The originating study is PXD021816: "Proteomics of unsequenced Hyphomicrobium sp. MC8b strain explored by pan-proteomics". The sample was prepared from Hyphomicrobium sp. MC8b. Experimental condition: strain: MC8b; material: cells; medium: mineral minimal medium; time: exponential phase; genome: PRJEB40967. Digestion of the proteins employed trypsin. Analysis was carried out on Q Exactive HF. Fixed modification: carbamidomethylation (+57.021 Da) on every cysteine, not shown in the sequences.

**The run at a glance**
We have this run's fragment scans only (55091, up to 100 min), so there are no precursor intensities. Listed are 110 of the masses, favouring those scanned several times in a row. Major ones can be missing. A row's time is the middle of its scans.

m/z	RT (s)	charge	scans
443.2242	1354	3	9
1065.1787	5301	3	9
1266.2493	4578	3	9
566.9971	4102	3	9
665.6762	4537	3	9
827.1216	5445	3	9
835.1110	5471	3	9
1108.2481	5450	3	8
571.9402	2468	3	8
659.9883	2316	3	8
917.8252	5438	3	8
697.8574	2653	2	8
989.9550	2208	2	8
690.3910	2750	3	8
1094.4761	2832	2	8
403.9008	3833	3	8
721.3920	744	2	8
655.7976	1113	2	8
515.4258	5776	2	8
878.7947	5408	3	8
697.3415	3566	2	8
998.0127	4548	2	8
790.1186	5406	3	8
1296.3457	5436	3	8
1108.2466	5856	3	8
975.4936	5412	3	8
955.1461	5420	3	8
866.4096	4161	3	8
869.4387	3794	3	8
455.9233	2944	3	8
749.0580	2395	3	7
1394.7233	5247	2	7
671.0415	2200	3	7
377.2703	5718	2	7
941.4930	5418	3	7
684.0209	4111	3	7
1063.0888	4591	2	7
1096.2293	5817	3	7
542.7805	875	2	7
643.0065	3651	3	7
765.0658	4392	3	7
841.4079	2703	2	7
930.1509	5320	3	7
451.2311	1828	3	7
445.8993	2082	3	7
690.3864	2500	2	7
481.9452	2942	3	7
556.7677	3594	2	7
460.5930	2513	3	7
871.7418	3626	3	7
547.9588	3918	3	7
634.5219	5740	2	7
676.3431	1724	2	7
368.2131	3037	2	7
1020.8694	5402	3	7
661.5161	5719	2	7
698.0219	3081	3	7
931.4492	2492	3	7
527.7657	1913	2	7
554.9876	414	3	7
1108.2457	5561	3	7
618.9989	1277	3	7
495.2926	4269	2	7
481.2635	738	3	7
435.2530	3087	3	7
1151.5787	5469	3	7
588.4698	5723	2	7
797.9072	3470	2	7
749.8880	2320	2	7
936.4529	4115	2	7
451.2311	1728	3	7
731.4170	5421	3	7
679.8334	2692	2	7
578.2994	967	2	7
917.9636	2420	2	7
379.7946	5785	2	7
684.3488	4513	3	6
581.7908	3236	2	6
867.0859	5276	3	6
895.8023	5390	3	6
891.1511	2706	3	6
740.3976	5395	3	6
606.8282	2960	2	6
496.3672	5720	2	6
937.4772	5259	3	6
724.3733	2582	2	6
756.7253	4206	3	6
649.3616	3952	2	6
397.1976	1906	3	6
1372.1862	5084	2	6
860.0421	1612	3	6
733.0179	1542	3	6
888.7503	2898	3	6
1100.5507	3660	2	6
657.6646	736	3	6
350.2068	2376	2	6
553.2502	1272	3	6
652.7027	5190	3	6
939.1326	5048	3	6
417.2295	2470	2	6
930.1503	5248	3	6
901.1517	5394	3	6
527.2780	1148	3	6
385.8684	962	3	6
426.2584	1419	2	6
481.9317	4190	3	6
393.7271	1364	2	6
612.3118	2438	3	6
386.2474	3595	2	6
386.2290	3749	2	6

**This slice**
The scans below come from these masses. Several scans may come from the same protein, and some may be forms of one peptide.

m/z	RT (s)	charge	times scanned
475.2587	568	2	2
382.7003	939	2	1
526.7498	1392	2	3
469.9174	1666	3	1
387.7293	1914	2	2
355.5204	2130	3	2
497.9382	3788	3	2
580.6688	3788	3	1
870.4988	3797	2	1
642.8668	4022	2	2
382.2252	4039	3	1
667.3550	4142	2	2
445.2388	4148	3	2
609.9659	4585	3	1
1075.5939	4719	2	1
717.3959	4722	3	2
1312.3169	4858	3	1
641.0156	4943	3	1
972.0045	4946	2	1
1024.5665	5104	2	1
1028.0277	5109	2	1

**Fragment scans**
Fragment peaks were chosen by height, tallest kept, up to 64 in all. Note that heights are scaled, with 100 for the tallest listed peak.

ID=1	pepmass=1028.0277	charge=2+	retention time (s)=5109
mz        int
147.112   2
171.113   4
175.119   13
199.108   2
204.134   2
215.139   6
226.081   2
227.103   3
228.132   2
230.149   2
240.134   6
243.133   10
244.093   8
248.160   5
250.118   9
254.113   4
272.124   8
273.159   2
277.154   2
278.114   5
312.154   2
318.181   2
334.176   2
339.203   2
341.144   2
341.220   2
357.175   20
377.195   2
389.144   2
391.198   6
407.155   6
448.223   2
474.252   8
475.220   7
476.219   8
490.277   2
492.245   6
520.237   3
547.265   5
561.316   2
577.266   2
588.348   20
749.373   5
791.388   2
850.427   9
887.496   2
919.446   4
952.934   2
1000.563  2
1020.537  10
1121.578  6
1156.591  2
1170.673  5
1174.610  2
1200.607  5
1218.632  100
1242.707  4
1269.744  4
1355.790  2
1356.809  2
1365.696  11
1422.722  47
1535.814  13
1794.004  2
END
Best match: IENYLGFPTGITGMALMAR
Posterior probability: 0.99
Protein: Thioredoxin reductase (SAMN04488557_1394, A0A1I7N5T9, Hyphomicrobium facile)
Peak annotations: {"LG internal": 171.113, "y1": 175.119, "PT internal": 199.108, "a2": 215.139, "EN-H2O internal": 226.081, "b2": 243.133, "EN internal": 244.093, "NY-CO internal": 250.118, "YL internal": 277.154, "NY internal": 278.114, "LGF internal": 318.181, "YLG internal": 334.176, "b3": 357.175, "y3": 377.195, "ENY-H2O internal": 389.144, "NYL internal": 391.198, "ENY internal": 407.155, "y4": 490.277, "a4": 492.245, "b4": 520.237, "y5": 561.316, "y7": 749.373, "y8": 850.427, "y10": 1020.537, "y11": 1121.578, "y12-H2O": 1200.607, "y12": 1218.632, "y13": 1365.696, "y14": 1422.722, "y15": 1535.814}

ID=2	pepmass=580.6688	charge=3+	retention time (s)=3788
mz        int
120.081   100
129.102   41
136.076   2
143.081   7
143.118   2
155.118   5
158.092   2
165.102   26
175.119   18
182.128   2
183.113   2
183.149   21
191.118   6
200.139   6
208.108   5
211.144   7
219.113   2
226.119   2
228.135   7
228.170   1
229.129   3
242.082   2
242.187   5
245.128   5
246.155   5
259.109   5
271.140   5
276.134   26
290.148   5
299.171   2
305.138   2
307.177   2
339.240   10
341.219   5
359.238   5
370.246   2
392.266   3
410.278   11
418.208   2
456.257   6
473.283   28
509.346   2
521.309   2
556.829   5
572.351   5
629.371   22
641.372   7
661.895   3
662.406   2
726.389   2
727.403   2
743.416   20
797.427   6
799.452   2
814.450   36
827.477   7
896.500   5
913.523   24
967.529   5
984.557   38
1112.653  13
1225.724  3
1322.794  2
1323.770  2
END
Best match: unknown

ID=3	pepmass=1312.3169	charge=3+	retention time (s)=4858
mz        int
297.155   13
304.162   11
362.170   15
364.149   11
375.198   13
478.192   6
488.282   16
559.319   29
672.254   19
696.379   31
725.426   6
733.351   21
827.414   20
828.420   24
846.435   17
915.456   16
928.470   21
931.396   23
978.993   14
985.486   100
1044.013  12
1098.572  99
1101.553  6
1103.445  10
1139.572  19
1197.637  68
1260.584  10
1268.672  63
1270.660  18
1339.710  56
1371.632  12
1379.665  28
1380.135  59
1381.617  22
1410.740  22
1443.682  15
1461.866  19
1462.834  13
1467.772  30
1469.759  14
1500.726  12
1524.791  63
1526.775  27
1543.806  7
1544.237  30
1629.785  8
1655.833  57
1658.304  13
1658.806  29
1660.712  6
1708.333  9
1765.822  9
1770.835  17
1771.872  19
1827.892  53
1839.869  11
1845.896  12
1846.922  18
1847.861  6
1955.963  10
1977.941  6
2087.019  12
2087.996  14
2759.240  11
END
Best match: GVVFDTGGISIKPAAGMEDMKGDMGGAAAVIGTMHALAER picked at isotope +3
Posterior probability: 0.99
Protein: Probable cytosol aminopeptidase (pepA, A0A1I7NWD3, Hyphomicrobium facile)
Peak annotations: {"PAAG internal": 297.155, "y2": 304.162, "VFD internal": 362.170, "FDT internal": 364.149, "y3": 375.198, "y4": 488.282, "y5": 559.319, "y6": 696.379, "b8": 733.351, "y7": 827.414, "y17++": 828.420, "b9": 846.435, "b10-H2O": 915.456, "y8": 928.470, "y9": 985.486, "y21++": 1044.013, "y10": 1098.572, "y11": 1197.637, "y12": 1268.672, "y13": 1339.710, "y14": 1410.740, "y29++": 1443.682, "y15": 1467.772, "y16": 1524.791, "b33-H2O++": 1544.237, "y17": 1655.833, "y19": 1827.892, "b19": 1845.896, "y20": 1955.963, "y21": 2087.019, "b21-NH3": 2087.996}

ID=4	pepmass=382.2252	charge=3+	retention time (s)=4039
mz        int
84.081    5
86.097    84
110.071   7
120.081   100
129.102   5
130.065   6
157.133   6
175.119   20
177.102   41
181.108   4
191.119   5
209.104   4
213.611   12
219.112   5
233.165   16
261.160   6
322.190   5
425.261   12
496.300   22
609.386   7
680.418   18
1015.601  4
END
Best match: GFIFAIAHIR
Posterior probability: 0.99
Protein: Oligopeptidase B (SAMN04488557_1449, A0A1I7NBA0, Hyphomicrobium facile)
Peak annotations: {"immonium L/I": 86.097, "immonium H": 110.071, "immonium F": 120.081, "y1": 175.119, "a2": 177.102, "AH-CO internal": 181.108, "FA-CO internal": 191.119, "AH internal": 209.104, "FA internal": 219.112, "FI-CO internal": 233.165, "FI internal": 261.160, "IAH internal": 322.190, "y3": 425.261, "y4": 496.300, "y5": 609.386, "y6": 680.418}

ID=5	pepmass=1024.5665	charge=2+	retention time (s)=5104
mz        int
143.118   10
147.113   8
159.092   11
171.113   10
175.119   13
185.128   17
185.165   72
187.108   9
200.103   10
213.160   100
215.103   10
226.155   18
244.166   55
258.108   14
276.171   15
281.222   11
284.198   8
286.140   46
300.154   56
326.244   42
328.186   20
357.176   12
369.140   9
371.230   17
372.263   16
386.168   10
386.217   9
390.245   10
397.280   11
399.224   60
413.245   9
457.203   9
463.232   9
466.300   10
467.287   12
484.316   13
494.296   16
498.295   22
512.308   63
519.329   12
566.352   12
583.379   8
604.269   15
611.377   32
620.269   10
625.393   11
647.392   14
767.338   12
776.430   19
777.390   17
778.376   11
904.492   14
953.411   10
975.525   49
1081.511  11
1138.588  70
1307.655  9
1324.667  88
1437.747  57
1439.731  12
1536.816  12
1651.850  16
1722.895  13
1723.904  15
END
Best match: LVLADVLWYAQEQFKPK
Posterior probability: 0.99
Protein: Probable cytosol aminopeptidase (pepA, A0A1I7NWD3, Hyphomicrobium facile)
Peak annotations: {"y1": 147.113, "immonium W": 159.092, "LA internal": 185.128, "a2": 185.165, "DV-CO internal": 187.108, "AQ internal": 200.103, "b2": 213.160, "DV internal": 215.103, "y2-H2O": 226.155, "y2": 244.166, "QE internal": 258.108, "FK internal": 276.171, "VLA internal": 284.198, "ADV internal": 286.140, "LAD internal": 300.154, "b3": 326.244, "DVL internal": 328.186, "y3": 372.263, "QEQ internal": 386.168, "b4": 397.280, "VLAD internal": 399.224, "AQEQ internal": 457.203, "LWY internal": 463.232, "a5": 484.316, "b5-H2O": 494.296, "b5": 512.308, "y4": 519.329, "a6": 583.379, "b6": 611.377, "y5": 647.392, "y6": 776.430, "y7": 904.492, "y8": 975.525, "y9": 1138.588, "y10": 1324.667, "y11": 1437.747, "y12": 1536.816, "y13": 1651.850, "y14": 1722.895, "y14 isotope": 1723.904}

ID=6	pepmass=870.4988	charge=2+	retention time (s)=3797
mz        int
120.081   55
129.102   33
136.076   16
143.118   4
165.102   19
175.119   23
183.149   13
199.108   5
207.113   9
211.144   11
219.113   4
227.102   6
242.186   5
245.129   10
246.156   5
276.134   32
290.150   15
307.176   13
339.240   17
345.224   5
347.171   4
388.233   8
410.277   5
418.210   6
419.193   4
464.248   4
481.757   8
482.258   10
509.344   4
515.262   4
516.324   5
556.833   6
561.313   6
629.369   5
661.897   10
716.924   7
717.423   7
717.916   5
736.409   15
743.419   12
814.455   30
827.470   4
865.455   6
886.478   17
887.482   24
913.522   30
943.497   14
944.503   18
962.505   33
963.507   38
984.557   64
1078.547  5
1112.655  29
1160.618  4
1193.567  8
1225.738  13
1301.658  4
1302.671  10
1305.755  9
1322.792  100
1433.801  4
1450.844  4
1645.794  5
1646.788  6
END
Best match: no peptide assigned

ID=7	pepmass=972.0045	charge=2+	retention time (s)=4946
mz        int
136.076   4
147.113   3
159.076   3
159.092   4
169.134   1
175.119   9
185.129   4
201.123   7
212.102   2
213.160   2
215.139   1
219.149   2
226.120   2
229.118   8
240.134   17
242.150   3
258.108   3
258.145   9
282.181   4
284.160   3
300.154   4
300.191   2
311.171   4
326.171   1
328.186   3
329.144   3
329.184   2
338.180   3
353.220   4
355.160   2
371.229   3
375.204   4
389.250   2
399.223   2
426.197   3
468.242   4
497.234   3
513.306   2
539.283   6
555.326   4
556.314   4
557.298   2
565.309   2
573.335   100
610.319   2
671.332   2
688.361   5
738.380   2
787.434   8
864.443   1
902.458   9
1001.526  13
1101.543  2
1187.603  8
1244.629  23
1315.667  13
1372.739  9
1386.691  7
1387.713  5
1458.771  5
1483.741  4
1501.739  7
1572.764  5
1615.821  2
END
Best match: VWRIETTQTAEAERPR
Posterior probability: 0.25
Runners-up: DLVNEPANILGPVELAEK + a sodium ion in place of a proton (+21.982 Da) (site open) [0.10]
Peak annotations under the best match: {"immonium W": 159.092, "y1": 175.119, "b11": 1315.667, "b12": 1386.691, "y13-H2O": 1483.741, "y13": 1501.739}

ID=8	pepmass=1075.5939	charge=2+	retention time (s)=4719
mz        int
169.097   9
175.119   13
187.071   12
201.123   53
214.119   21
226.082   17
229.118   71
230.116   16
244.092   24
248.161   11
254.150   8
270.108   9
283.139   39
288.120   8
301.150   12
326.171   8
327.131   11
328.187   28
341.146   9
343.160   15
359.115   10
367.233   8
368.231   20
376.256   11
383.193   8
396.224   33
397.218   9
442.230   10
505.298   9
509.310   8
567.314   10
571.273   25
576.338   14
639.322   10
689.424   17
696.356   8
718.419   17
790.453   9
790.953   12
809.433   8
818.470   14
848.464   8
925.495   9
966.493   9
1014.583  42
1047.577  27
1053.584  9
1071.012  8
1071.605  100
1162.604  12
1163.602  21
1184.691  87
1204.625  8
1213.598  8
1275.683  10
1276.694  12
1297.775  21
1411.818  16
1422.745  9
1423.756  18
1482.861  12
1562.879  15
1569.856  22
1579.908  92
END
Best match: DLVNEPANILGPVELAEKTK
Posterior probability: 0.99
Protein: Probable cytosol aminopeptidase (pepA, A0A1I7NWD3, Hyphomicrobium facile)
Peak annotations: {"PA internal": 169.097, "a2": 201.123, "VN internal": 214.119, "NE-H2O internal": 226.082, "b2": 229.118, "NE internal": 244.092, "y2": 248.161, "GPV internal": 254.150, "PAN internal": 283.139, "PVE internal": 326.171, "b3": 328.187, "NEP internal": 341.146, "VNE internal": 343.160, "LGPV internal": 367.233, "y3": 376.256, "GPVE internal": 383.193, "PANI internal": 396.224, "b4": 442.230, "y4": 505.298, "PANIL internal": 509.310, "b5": 571.273, "y5": 576.338, "y6": 689.424, "y15++": 790.453, "y15++ isotope": 790.953, "y7": 818.470, "b9": 966.493, "y9": 1014.583, "y10": 1071.605, "y11": 1184.691, "y12": 1297.775, "y13": 1411.818, "y14": 1482.861, "y15-NH3": 1562.879, "y15": 1579.908}
Probably mixed in: GETQALVVATLGTGEDEQFIDSLEGTKKER (3+), giving y1 175.119, b2 187.071, b3 288.120, y6 718.419, y9 1047.577, y10 1162.604

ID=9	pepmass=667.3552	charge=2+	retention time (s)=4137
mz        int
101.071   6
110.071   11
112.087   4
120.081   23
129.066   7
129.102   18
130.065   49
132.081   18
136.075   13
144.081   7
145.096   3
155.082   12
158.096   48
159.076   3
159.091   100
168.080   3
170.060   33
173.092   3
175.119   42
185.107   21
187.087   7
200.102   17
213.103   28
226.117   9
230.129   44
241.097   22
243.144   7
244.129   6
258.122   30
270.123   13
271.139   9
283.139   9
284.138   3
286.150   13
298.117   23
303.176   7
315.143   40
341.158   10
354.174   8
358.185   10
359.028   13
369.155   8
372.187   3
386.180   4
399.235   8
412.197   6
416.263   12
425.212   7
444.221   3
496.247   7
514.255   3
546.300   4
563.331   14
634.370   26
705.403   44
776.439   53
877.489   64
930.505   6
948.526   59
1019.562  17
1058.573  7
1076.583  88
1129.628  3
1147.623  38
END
Best match: WAGAATAAAFLQR
Posterior probability: 0.99
Protein: Probable cytosol aminopeptidase (pepA, A0A1I7NWD3, Hyphomicrobium facile)
Peak annotations: {"immonium Q": 101.071, "immonium R-NH3": 112.087, "immonium F": 120.081, "AG internal": 129.066, "AT-CO internal": 145.096, "AT-H2O internal": 155.082, "immonium W": 159.091, "AT internal": 173.092, "y1": 175.119, "AGA internal": 200.102, "AAT-H2O internal": 226.117, "a2": 230.129, "AAT internal": 244.129, "b2": 258.122, "AGAA internal": 271.139, "y2-NH3": 286.150, "y2": 303.176, "b3": 315.143, "a4": 358.185, "b4": 386.180, "y3-NH3": 399.235, "y3": 416.263, "y4-NH3": 546.300, "y4": 563.331, "y5": 634.370, "y6": 705.403, "y7": 776.439, "y8": 877.489, "y9-H2O": 930.505, "y9": 948.526, "y10": 1019.562, "y11-H2O": 1058.573, "y11": 1076.583, "y12": 1147.623}

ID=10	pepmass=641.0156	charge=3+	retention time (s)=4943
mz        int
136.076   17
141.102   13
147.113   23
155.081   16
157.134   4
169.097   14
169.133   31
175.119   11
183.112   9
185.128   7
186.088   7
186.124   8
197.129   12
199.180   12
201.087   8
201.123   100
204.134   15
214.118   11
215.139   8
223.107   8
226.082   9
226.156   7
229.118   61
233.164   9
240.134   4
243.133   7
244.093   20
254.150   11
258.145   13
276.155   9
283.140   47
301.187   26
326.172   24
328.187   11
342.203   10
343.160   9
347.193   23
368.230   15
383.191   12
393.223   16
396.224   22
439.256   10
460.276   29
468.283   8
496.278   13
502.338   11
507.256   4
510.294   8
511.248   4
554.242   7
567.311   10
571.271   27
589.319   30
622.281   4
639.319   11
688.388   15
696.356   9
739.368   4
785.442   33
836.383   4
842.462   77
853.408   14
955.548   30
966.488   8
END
Against scan 8, this peptide measures about 229.15 Da lighter. Shared peaks include that scan's b2, b3, b5 and b9. Shifted by that mass: scan 8's y3 to 147.113 (y1 here), y4 to 276.155 (y2 here), y5 to 347.193 (y3 here), y6 to 460.276 (y4 here), y7 to 589.319 (y5 here).
Best match: DLVNEPANILGPVELAEK
Posterior probability: 0.99
Protein: Probable cytosol aminopeptidase (pepA, A0A1I7NWD3, Hyphomicrobium facile)
Peak annotations: {"PA-CO internal": 141.102, "y1": 147.113, "GP internal": 155.081, "LA-CO internal": 157.134, "PA internal": 169.097, "PV-CO internal": 169.133, "LA internal": 185.128, "AN internal": 186.088, "VN-CO internal": 186.124, "PV internal": 197.129, "AE internal": 201.087, "a2": 201.123, "VN internal": 214.118, "EL-CO internal": 215.139, "NE-H2O internal": 226.082, "b2": 229.118, "EL internal": 243.133, "NE internal": 244.093, "GPV internal": 254.150, "y2-H2O": 258.145, "y2": 276.155, "PAN internal": 283.140, "PVE internal": 326.172, "b3": 328.187, "VEL internal": 342.203, "VNE internal": 343.160, "y3": 347.193, "GPVE internal": 383.191, "y7++": 393.223, "PANI internal": 396.224, "PVEL internal": 439.256, "y4": 460.276, "PVELA internal": 510.294, "b5-NH3": 554.242, "b5": 571.271, "y5": 589.319, "y6": 688.388, "b7": 739.368, "y7": 785.442, "b8-NH3": 836.383, "y8": 842.462, "b8": 853.408, "y9": 955.548, "b9": 966.488}

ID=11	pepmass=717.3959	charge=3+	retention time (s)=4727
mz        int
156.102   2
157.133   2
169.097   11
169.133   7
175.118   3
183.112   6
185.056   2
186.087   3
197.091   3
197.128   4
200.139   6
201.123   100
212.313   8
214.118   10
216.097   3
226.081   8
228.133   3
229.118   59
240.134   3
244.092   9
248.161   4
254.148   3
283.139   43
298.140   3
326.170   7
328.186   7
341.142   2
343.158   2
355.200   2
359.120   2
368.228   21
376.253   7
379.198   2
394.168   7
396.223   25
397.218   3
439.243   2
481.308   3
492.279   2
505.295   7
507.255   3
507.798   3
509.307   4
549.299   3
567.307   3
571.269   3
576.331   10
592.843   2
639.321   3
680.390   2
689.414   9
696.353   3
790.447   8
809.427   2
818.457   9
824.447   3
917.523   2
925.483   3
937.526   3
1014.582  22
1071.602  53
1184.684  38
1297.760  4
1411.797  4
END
The same neutral mass as scan 8, in a different charge state and at about the same time. The peaks in common include scan 8's y6, y7, y9, y10, y11, y12, y13 and y15++.
Best match: DLVNEPANILGPVELAEKTK
Posterior probability: 0.99
Protein: Probable cytosol aminopeptidase (pepA, A0A1I7NWD3, Hyphomicrobium facile)
Peak annotations: {"PA internal": 169.097, "PV-CO internal": 169.133, "AN internal": 186.087, "PV internal": 197.128, "NI-CO internal": 200.139, "a2": 201.123, "VN internal": 214.118, "NE-CO internal": 216.097, "NE-H2O internal": 226.081, "NI internal": 228.133, "b2": 229.118, "NE internal": 244.092, "y2": 248.161, "GPV internal": 254.148, "PAN internal": 283.139, "EPA internal": 298.140, "PVE internal": 326.170, "b3": 328.186, "NEP internal": 341.142, "VNE internal": 343.158, "y3": 376.253, "PANI internal": 396.223, "y4": 505.295, "y9++": 507.798, "PANIL internal": 509.307, "b5": 571.269, "y5": 576.331, "y11++": 592.843, "y6": 689.414, "y15++": 790.447, "y7": 818.457, "y8": 917.523, "y9": 1014.582, "y10": 1071.602, "y11": 1184.684, "y12": 1297.760, "y13": 1411.797}

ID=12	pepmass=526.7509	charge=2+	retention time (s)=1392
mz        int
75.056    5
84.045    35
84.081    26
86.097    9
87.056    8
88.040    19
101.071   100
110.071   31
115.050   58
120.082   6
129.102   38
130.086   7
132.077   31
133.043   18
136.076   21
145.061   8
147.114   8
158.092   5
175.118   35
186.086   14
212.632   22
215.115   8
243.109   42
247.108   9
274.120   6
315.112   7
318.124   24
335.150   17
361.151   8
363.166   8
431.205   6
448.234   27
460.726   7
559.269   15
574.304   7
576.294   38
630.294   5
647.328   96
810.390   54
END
Best match: GGQYAQLCR
Posterior probability: 0.99
Protein: Oligopeptidase B (SAMN04488557_1449, A0A1I7NBA0, Hyphomicrobium facile)
Peak annotations: {"immonium Q-NH3": 84.045, "immonium L/I": 86.097, "a2": 87.056, "immonium Q": 101.071, "b2": 115.050, "immonium C(cam)": 133.043, "immonium Y": 136.076, "y1-NH3": 158.092, "y1": 175.118, "GQ internal": 186.086, "a3": 215.115, "b3": 243.109, "LC internal": 274.120, "y2-NH3": 318.124, "y2": 335.150, "QYA internal": 363.166, "y3-NH3": 431.205, "y3": 448.234, "y4-NH3": 559.269, "y4": 576.294, "y5-NH3": 630.294, "y5": 647.328, "y6": 810.390}

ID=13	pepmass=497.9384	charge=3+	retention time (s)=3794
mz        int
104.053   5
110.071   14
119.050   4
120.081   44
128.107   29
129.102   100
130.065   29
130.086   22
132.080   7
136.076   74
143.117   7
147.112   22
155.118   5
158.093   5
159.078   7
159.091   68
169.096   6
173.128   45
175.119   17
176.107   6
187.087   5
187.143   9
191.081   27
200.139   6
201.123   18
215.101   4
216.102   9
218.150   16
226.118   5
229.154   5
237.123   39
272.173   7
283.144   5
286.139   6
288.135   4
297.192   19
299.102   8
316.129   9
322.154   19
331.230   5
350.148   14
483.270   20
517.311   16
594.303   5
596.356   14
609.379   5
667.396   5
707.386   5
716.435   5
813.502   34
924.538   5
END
Best match: VTYWEPAKWIAK
Posterior probability: 0.99
Protein: Oligopeptidase B (SAMN04488557_1449, A0A1I7NBA0, Hyphomicrobium facile)
Peak annotations: {"y1-H2O": 129.102, "y1-NH3": 130.086, "immonium Y": 136.076, "y1": 147.112, "immonium W": 159.091, "a2": 173.128, "y2-H2O": 200.139, "b2": 201.123, "y2": 218.150, "PAK internal": 297.192, "y3": 331.230, "PAKW internal": 483.270, "y4": 517.311, "PAKWI internal": 596.356, "y6": 716.435, "y7": 813.502, "y8-H2O": 924.538}

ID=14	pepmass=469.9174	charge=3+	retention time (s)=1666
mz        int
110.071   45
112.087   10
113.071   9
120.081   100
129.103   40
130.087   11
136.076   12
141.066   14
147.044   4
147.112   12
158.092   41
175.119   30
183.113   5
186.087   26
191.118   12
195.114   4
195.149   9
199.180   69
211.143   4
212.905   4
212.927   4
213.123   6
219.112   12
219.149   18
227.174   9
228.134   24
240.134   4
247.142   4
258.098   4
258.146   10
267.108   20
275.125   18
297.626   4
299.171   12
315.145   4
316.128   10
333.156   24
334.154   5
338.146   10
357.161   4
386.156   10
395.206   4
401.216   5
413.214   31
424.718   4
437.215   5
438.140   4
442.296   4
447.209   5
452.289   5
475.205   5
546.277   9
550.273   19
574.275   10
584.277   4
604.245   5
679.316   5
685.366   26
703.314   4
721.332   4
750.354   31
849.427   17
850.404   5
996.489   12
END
Best match: LLNAFVAEHHEK
Posterior probability: 0.99
Protein: Probable cytosol aminopeptidase (pepA, A0A1I7NWD3, Hyphomicrobium facile)
Peak annotations: {"immonium H": 110.071, "immonium F": 120.081, "y1-H2O": 129.103, "y1-NH3": 130.087, "y1": 147.112, "NA-CO internal": 158.092, "NA internal": 186.087, "AF-CO internal": 191.118, "a2": 199.180, "AF internal": 219.112, "FV-CO internal": 219.149, "b2": 227.174, "LN internal": 228.134, "FV internal": 247.142, "y2-H2O": 258.146, "EH internal": 267.108, "HH internal": 275.125, "LNA internal": 299.171, "NAF internal": 333.156, "AEH internal": 338.146, "y3-H2O": 395.206, "y3": 413.214, "VAEH internal": 437.215, "AEHH internal": 475.205, "y4": 550.273, "y5": 679.316, "y6": 750.354, "y7": 849.427, "y8": 996.489}

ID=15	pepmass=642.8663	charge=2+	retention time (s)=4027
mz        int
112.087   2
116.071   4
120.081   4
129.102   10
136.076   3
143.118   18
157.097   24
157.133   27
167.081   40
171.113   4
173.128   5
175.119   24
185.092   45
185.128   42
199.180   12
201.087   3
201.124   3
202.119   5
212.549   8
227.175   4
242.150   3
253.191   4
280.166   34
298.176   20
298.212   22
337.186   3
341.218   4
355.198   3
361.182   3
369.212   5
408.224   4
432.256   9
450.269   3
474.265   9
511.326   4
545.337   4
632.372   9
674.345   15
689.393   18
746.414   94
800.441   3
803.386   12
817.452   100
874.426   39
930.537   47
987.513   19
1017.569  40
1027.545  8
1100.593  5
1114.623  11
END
Best match: ALLIAEAELGER
Posterior probability: 0.90
Protein: Thioredoxin reductase (SAMN04488557_1394, A0A1I7N5T9, Hyphomicrobium facile)
Peak annotations: {"immonium R-NH3": 112.087, "a2": 157.133, "y1": 175.119, "b2": 185.128, "b3": 298.212, "y3": 361.182, "y4": 474.265, "y6": 674.345, "y7": 803.386, "y8": 874.426, "y9": 987.513, "y10": 1100.593}

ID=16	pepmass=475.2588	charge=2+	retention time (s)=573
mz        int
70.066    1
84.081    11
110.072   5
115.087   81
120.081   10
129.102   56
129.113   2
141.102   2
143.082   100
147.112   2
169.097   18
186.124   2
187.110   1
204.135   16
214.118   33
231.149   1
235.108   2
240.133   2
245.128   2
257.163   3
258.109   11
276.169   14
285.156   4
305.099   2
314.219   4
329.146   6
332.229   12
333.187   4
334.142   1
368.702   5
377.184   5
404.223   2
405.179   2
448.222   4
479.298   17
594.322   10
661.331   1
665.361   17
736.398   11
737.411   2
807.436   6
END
Best match: AAAAADFKGK
Posterior probability: 0.99
Protein: Probable cytosol aminopeptidase (pepA, A0A1I7NWD3, Hyphomicrobium facile)
Peak annotations: {"immonium K-NH3": 84.081, "a2": 115.087, "immonium F": 120.081, "y1-H2O": 129.102, "b2": 143.082, "y1": 147.112, "a3": 186.124, "y2-NH3": 187.110, "y2": 204.135, "b3": 214.118, "a4": 257.163, "AAD internal": 258.109, "FK internal": 276.169, "b4": 285.156, "y3-H2O": 314.219, "AAAD internal": 329.146, "y3": 332.229, "y6++": 333.187, "ADF internal": 334.142, "y7++": 368.702, "y8++": 404.223, "AADF internal": 405.179, "DFKG internal": 448.222, "y4": 479.298, "y5": 594.322, "y6": 665.361, "y7": 736.398, "y8": 807.436}

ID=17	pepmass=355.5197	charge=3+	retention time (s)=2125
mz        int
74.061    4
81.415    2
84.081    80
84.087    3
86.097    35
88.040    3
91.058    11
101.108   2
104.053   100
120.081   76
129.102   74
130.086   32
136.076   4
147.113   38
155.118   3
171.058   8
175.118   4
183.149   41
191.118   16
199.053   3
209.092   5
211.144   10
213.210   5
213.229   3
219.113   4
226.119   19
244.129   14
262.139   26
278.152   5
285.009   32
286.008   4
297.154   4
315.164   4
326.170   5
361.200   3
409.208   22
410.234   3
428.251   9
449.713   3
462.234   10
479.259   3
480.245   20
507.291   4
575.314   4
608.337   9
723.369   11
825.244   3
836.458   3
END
Best match: MPLDKAFDK
Posterior probability: 0.99
Protein: Probable cytosol aminopeptidase (pepA, A0A1I7NWD3, Hyphomicrobium facile)
Peak annotations: {"y1++": 74.061, "immonium K-NH3": 84.081, "immonium L/I": 86.097, "immonium D": 88.040, "immonium K": 101.108, "immonium M": 104.053, "immonium F": 120.081, "y1-H2O": 129.102, "y1-NH3": 130.086, "y1": 147.113, "PL-CO internal": 183.149, "AF-CO internal": 191.118, "PL internal": 211.144, "AF internal": 219.113, "y2-H2O": 244.129, "y2": 262.139, "DKA internal": 315.164, "PLD internal": 326.170, "y3": 409.208, "LDKA internal": 428.251, "y4-H2O": 462.234, "y4": 480.245, "y5": 608.337, "y6": 723.369, "y7": 836.458}

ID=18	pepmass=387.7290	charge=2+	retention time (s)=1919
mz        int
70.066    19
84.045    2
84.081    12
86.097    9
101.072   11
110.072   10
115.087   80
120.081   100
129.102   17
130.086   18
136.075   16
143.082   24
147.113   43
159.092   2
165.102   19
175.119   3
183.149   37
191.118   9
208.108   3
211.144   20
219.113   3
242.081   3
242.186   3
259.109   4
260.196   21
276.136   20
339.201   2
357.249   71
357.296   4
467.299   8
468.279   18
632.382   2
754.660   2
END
Best match: AAFQPLK
Posterior probability: 0.60
Protein: Probable cytosol aminopeptidase (pepA, A0A1I7NWD3, Hyphomicrobium facile), if the peptide is right
Peak annotations: {"immonium P": 70.066, "immonium Q-NH3": 84.045, "immonium K-NH3": 84.081, "immonium L/I": 86.097, "immonium Q": 101.072, "a2": 115.087, "immonium F": 120.081, "y1-H2O": 129.102, "y1-NH3": 130.086, "b2": 143.082, "y1": 147.113, "PL-CO internal": 183.149, "AF-CO internal": 191.118, "PL internal": 211.144, "AF internal": 219.113, "y2-H2O": 242.186, "y2": 260.196, "FQ internal": 276.136, "QPL internal": 339.201, "y3": 357.249, "y4-H2O": 467.299, "y4-NH3": 468.279, "y5": 632.382}

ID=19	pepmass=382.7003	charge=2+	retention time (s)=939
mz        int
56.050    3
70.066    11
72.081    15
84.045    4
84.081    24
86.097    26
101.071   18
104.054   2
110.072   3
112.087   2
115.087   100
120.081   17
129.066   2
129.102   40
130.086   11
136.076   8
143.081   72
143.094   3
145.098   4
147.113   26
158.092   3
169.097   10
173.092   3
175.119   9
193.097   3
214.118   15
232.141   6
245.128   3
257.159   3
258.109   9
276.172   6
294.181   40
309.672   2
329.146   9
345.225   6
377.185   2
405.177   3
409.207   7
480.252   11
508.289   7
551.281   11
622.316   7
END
Against scan 16, this peptide measures about 185.12 Da lighter. Shared peaks include that scan's b2, b3 and y1. Shifted by that mass: that scan's y4 to 294.181 (y2 here), y5 to 409.207 (y3 here), y7 to 551.281 (y5 here), y8 to 622.316 (y6 here).
Best match: AAAAADFK
Posterior probability: 0.99
Protein: Probable cytosol aminopeptidase (pepA, A0A1I7NWD3, Hyphomicrobium facile)
Peak annotations: {"immonium K-NH3": 84.081, "a2": 115.087, "immonium F": 120.081, "y1-H2O": 129.102, "y1-NH3": 130.086, "b2": 143.081, "y1": 147.113, "b3": 214.118, "AAD internal": 258.109, "y2-H2O": 276.172, "y2": 294.181, "AAAD internal": 329.146, "AADF internal": 405.177, "y3": 409.207, "y5": 551.281, "y6": 622.316}

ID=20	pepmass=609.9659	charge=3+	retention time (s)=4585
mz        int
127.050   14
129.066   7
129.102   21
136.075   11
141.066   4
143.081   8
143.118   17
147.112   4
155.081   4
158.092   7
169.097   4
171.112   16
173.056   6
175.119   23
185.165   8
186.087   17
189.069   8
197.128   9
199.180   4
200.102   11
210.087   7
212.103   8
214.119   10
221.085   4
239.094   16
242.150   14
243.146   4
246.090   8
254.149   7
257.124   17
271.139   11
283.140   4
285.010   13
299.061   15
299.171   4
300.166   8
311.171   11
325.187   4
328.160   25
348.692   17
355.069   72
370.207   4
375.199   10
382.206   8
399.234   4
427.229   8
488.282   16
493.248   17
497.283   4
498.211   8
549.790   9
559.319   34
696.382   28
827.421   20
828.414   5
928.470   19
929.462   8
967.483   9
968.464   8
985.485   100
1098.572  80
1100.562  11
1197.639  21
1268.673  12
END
Best match: GDMGGAAAVIGTMHALAER
Posterior probability: 0.99
Protein: Probable cytosol aminopeptidase (pepA, A0A1I7NWD3, Hyphomicrobium facile)
Peak annotations: {"GA internal": 129.066, "AA internal": 143.081, "AV-CO internal": 143.118, "y1-NH3": 158.092, "AV internal": 171.112, "b2": 173.056, "y1": 175.119, "GGA internal": 186.087, "MG internal": 189.069, "GAA internal": 200.102, "AAA internal": 214.119, "AAV internal": 242.150, "MGG internal": 246.090, "GGAA internal": 257.124, "GAAA internal": 271.139, "y6++": 348.692, "y3": 375.199, "y4": 488.282, "y9++": 493.248, "y10++": 549.790, "y5": 559.319, "y6": 696.382, "y7": 827.421, "y17++": 828.414, "y8": 928.470, "y9-H2O": 967.483, "y9-NH3": 968.464, "y9": 985.485, "y10": 1098.572, "y11": 1197.639, "y12": 1268.673}

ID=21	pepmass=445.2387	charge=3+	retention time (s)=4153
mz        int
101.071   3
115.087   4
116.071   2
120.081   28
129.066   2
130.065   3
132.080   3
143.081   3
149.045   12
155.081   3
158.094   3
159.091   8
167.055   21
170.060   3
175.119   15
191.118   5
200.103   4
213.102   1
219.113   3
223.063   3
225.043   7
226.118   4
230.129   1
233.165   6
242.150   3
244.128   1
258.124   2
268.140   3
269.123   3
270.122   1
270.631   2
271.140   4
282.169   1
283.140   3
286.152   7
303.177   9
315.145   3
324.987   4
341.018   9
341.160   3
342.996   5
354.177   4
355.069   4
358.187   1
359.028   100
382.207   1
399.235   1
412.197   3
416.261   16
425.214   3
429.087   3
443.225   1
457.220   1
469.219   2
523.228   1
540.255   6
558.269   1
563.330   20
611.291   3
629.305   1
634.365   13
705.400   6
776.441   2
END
Same neutral mass as scan 9, at another charge and at about the same time. Recurring here: scan 9's b3, y1, y2, y3, y4, y5, y6 and y7.
Best match: WAGAATAAAFLQR
Posterior probability: 0.99
Protein: Probable cytosol aminopeptidase (pepA, A0A1I7NWD3, Hyphomicrobium facile)
Peak annotations: {"immonium Q": 101.071, "immonium F": 120.081, "y1-NH3": 158.094, "immonium W": 159.091, "y1": 175.119, "AGA internal": 200.103, "AAT-H2O internal": 226.118, "a2": 230.129, "AAT internal": 244.128, "b2": 258.124, "AGAA internal": 271.140, "y4++": 282.169, "y2-NH3": 286.152, "y2": 303.177, "b3": 315.145, "y3-NH3": 399.235, "y3": 416.261, "b5": 457.220, "b6-H2O": 540.255, "b6": 558.269, "y4": 563.330, "b7-H2O": 611.291, "b7": 629.305, "y5": 634.365, "y6": 705.400, "y7": 776.441}

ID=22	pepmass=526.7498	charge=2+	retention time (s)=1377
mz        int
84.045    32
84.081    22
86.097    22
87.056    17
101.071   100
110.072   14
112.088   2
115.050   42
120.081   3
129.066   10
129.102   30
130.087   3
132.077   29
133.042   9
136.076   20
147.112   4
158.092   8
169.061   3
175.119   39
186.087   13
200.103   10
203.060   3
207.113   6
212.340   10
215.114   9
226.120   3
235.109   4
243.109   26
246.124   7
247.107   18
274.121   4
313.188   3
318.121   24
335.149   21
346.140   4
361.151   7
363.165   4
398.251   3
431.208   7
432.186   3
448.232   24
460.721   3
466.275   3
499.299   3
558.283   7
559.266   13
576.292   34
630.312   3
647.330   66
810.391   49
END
Same precursor as scan 12 and at about the same time. Shared peaks include scan 12's b2, b3, y1, y2, y3, y4, y5 and y6.
Best match: GGQYAQLCR
Posterior probability: 0.99
Protein: Oligopeptidase B (SAMN04488557_1449, A0A1I7NBA0, Hyphomicrobium facile)
Peak annotations: {"immonium Q-NH3": 84.045, "immonium L/I": 86.097, "a2": 87.056, "immonium Q": 101.071, "immonium R-NH3": 112.088, "b2": 115.050, "immonium C(cam)": 133.042, "immonium Y": 136.076, "y1-NH3": 158.092, "y1": 175.119, "GQ internal": 186.087, "AQ internal": 200.103, "YA-CO internal": 207.113, "a3": 215.114, "YA internal": 235.109, "b3": 243.109, "LC internal": 274.121, "AQL internal": 313.188, "y2-NH3": 318.121, "y2": 335.149, "QYA internal": 363.165, "y3-NH3": 431.208, "y3": 448.232, "y4-H2O": 558.283, "y4-NH3": 559.266, "y4": 576.292, "y5": 647.330, "y6": 810.391}

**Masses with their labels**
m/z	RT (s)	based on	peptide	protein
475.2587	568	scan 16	AAAAADFKGK	pepA
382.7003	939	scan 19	AAAAADFK	pepA
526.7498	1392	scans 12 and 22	GGQYAQLCR	Oligopeptidase B (A0A1I7NBA0)
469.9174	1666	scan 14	LLNAFVAEHHEK	pepA
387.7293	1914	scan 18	AAFQPLK (uncertain)	pepA, if the peptide is right
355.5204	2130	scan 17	MPLDKAFDK	pepA
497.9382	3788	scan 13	VTYWEPAKWIAK	Oligopeptidase B (A0A1I7NBA0)
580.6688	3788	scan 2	not assigned	-
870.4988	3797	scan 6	not assigned	-
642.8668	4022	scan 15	ALLIAEAELGER	Thioredoxin reductase (A0A1I7N5T9)
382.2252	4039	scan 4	GFIFAIAHIR	Oligopeptidase B (A0A1I7NBA0)
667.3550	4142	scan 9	WAGAATAAAFLQR	pepA
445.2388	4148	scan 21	WAGAATAAAFLQR	pepA
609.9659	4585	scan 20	GDMGGAAAVIGTMHALAER	pepA
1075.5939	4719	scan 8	DLVNEPANILGPVELAEKTK	pepA
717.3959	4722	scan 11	DLVNEPANILGPVELAEKTK	pepA
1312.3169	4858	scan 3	GVVFDTGGISIKPAAGMEDMKGDMGGAAAVIGTMHALAER picked at isotope +3	pepA
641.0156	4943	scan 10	DLVNEPANILGPVELAEK	pepA
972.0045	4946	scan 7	VWRIETTQTAEAERPR (only a guess)	-
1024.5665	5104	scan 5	LVLADVLWYAQEQFKPK	pepA
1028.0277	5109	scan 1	IENYLGFPTGITGMALMAR	Thioredoxin reductase (A0A1I7N5T9)

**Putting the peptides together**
- Scans 1 and 15: 2 peptides of Thioredoxin reductase (SAMN04488557_1394, A0A1I7N5T9, Hyphomicrobium facile). These scans cover residues 116-127 and 275-293 of its 558 residues.
- Scans 3, 5, 8, 9, 10, 11, 14, 16, 17, 19, 20 and 21: 10 peptides of Probable cytosol aminopeptidase (pepA, A0A1I7NWD3, Hyphomicrobium facile). These scans cover residues 48-57, 192-211, 272-311, 358-374, 422-430, 446-458 and 495-506 of its 509 residues. Scan 18 may belong here too.
- Scans 4, 12, 13 and 22: 3 peptides of Oligopeptidase B (SAMN04488557_1449, A0A1I7NBA0, Hyphomicrobium facile). These scans cover residues 120-128, 512-521 and 659-670 of its 718 residues.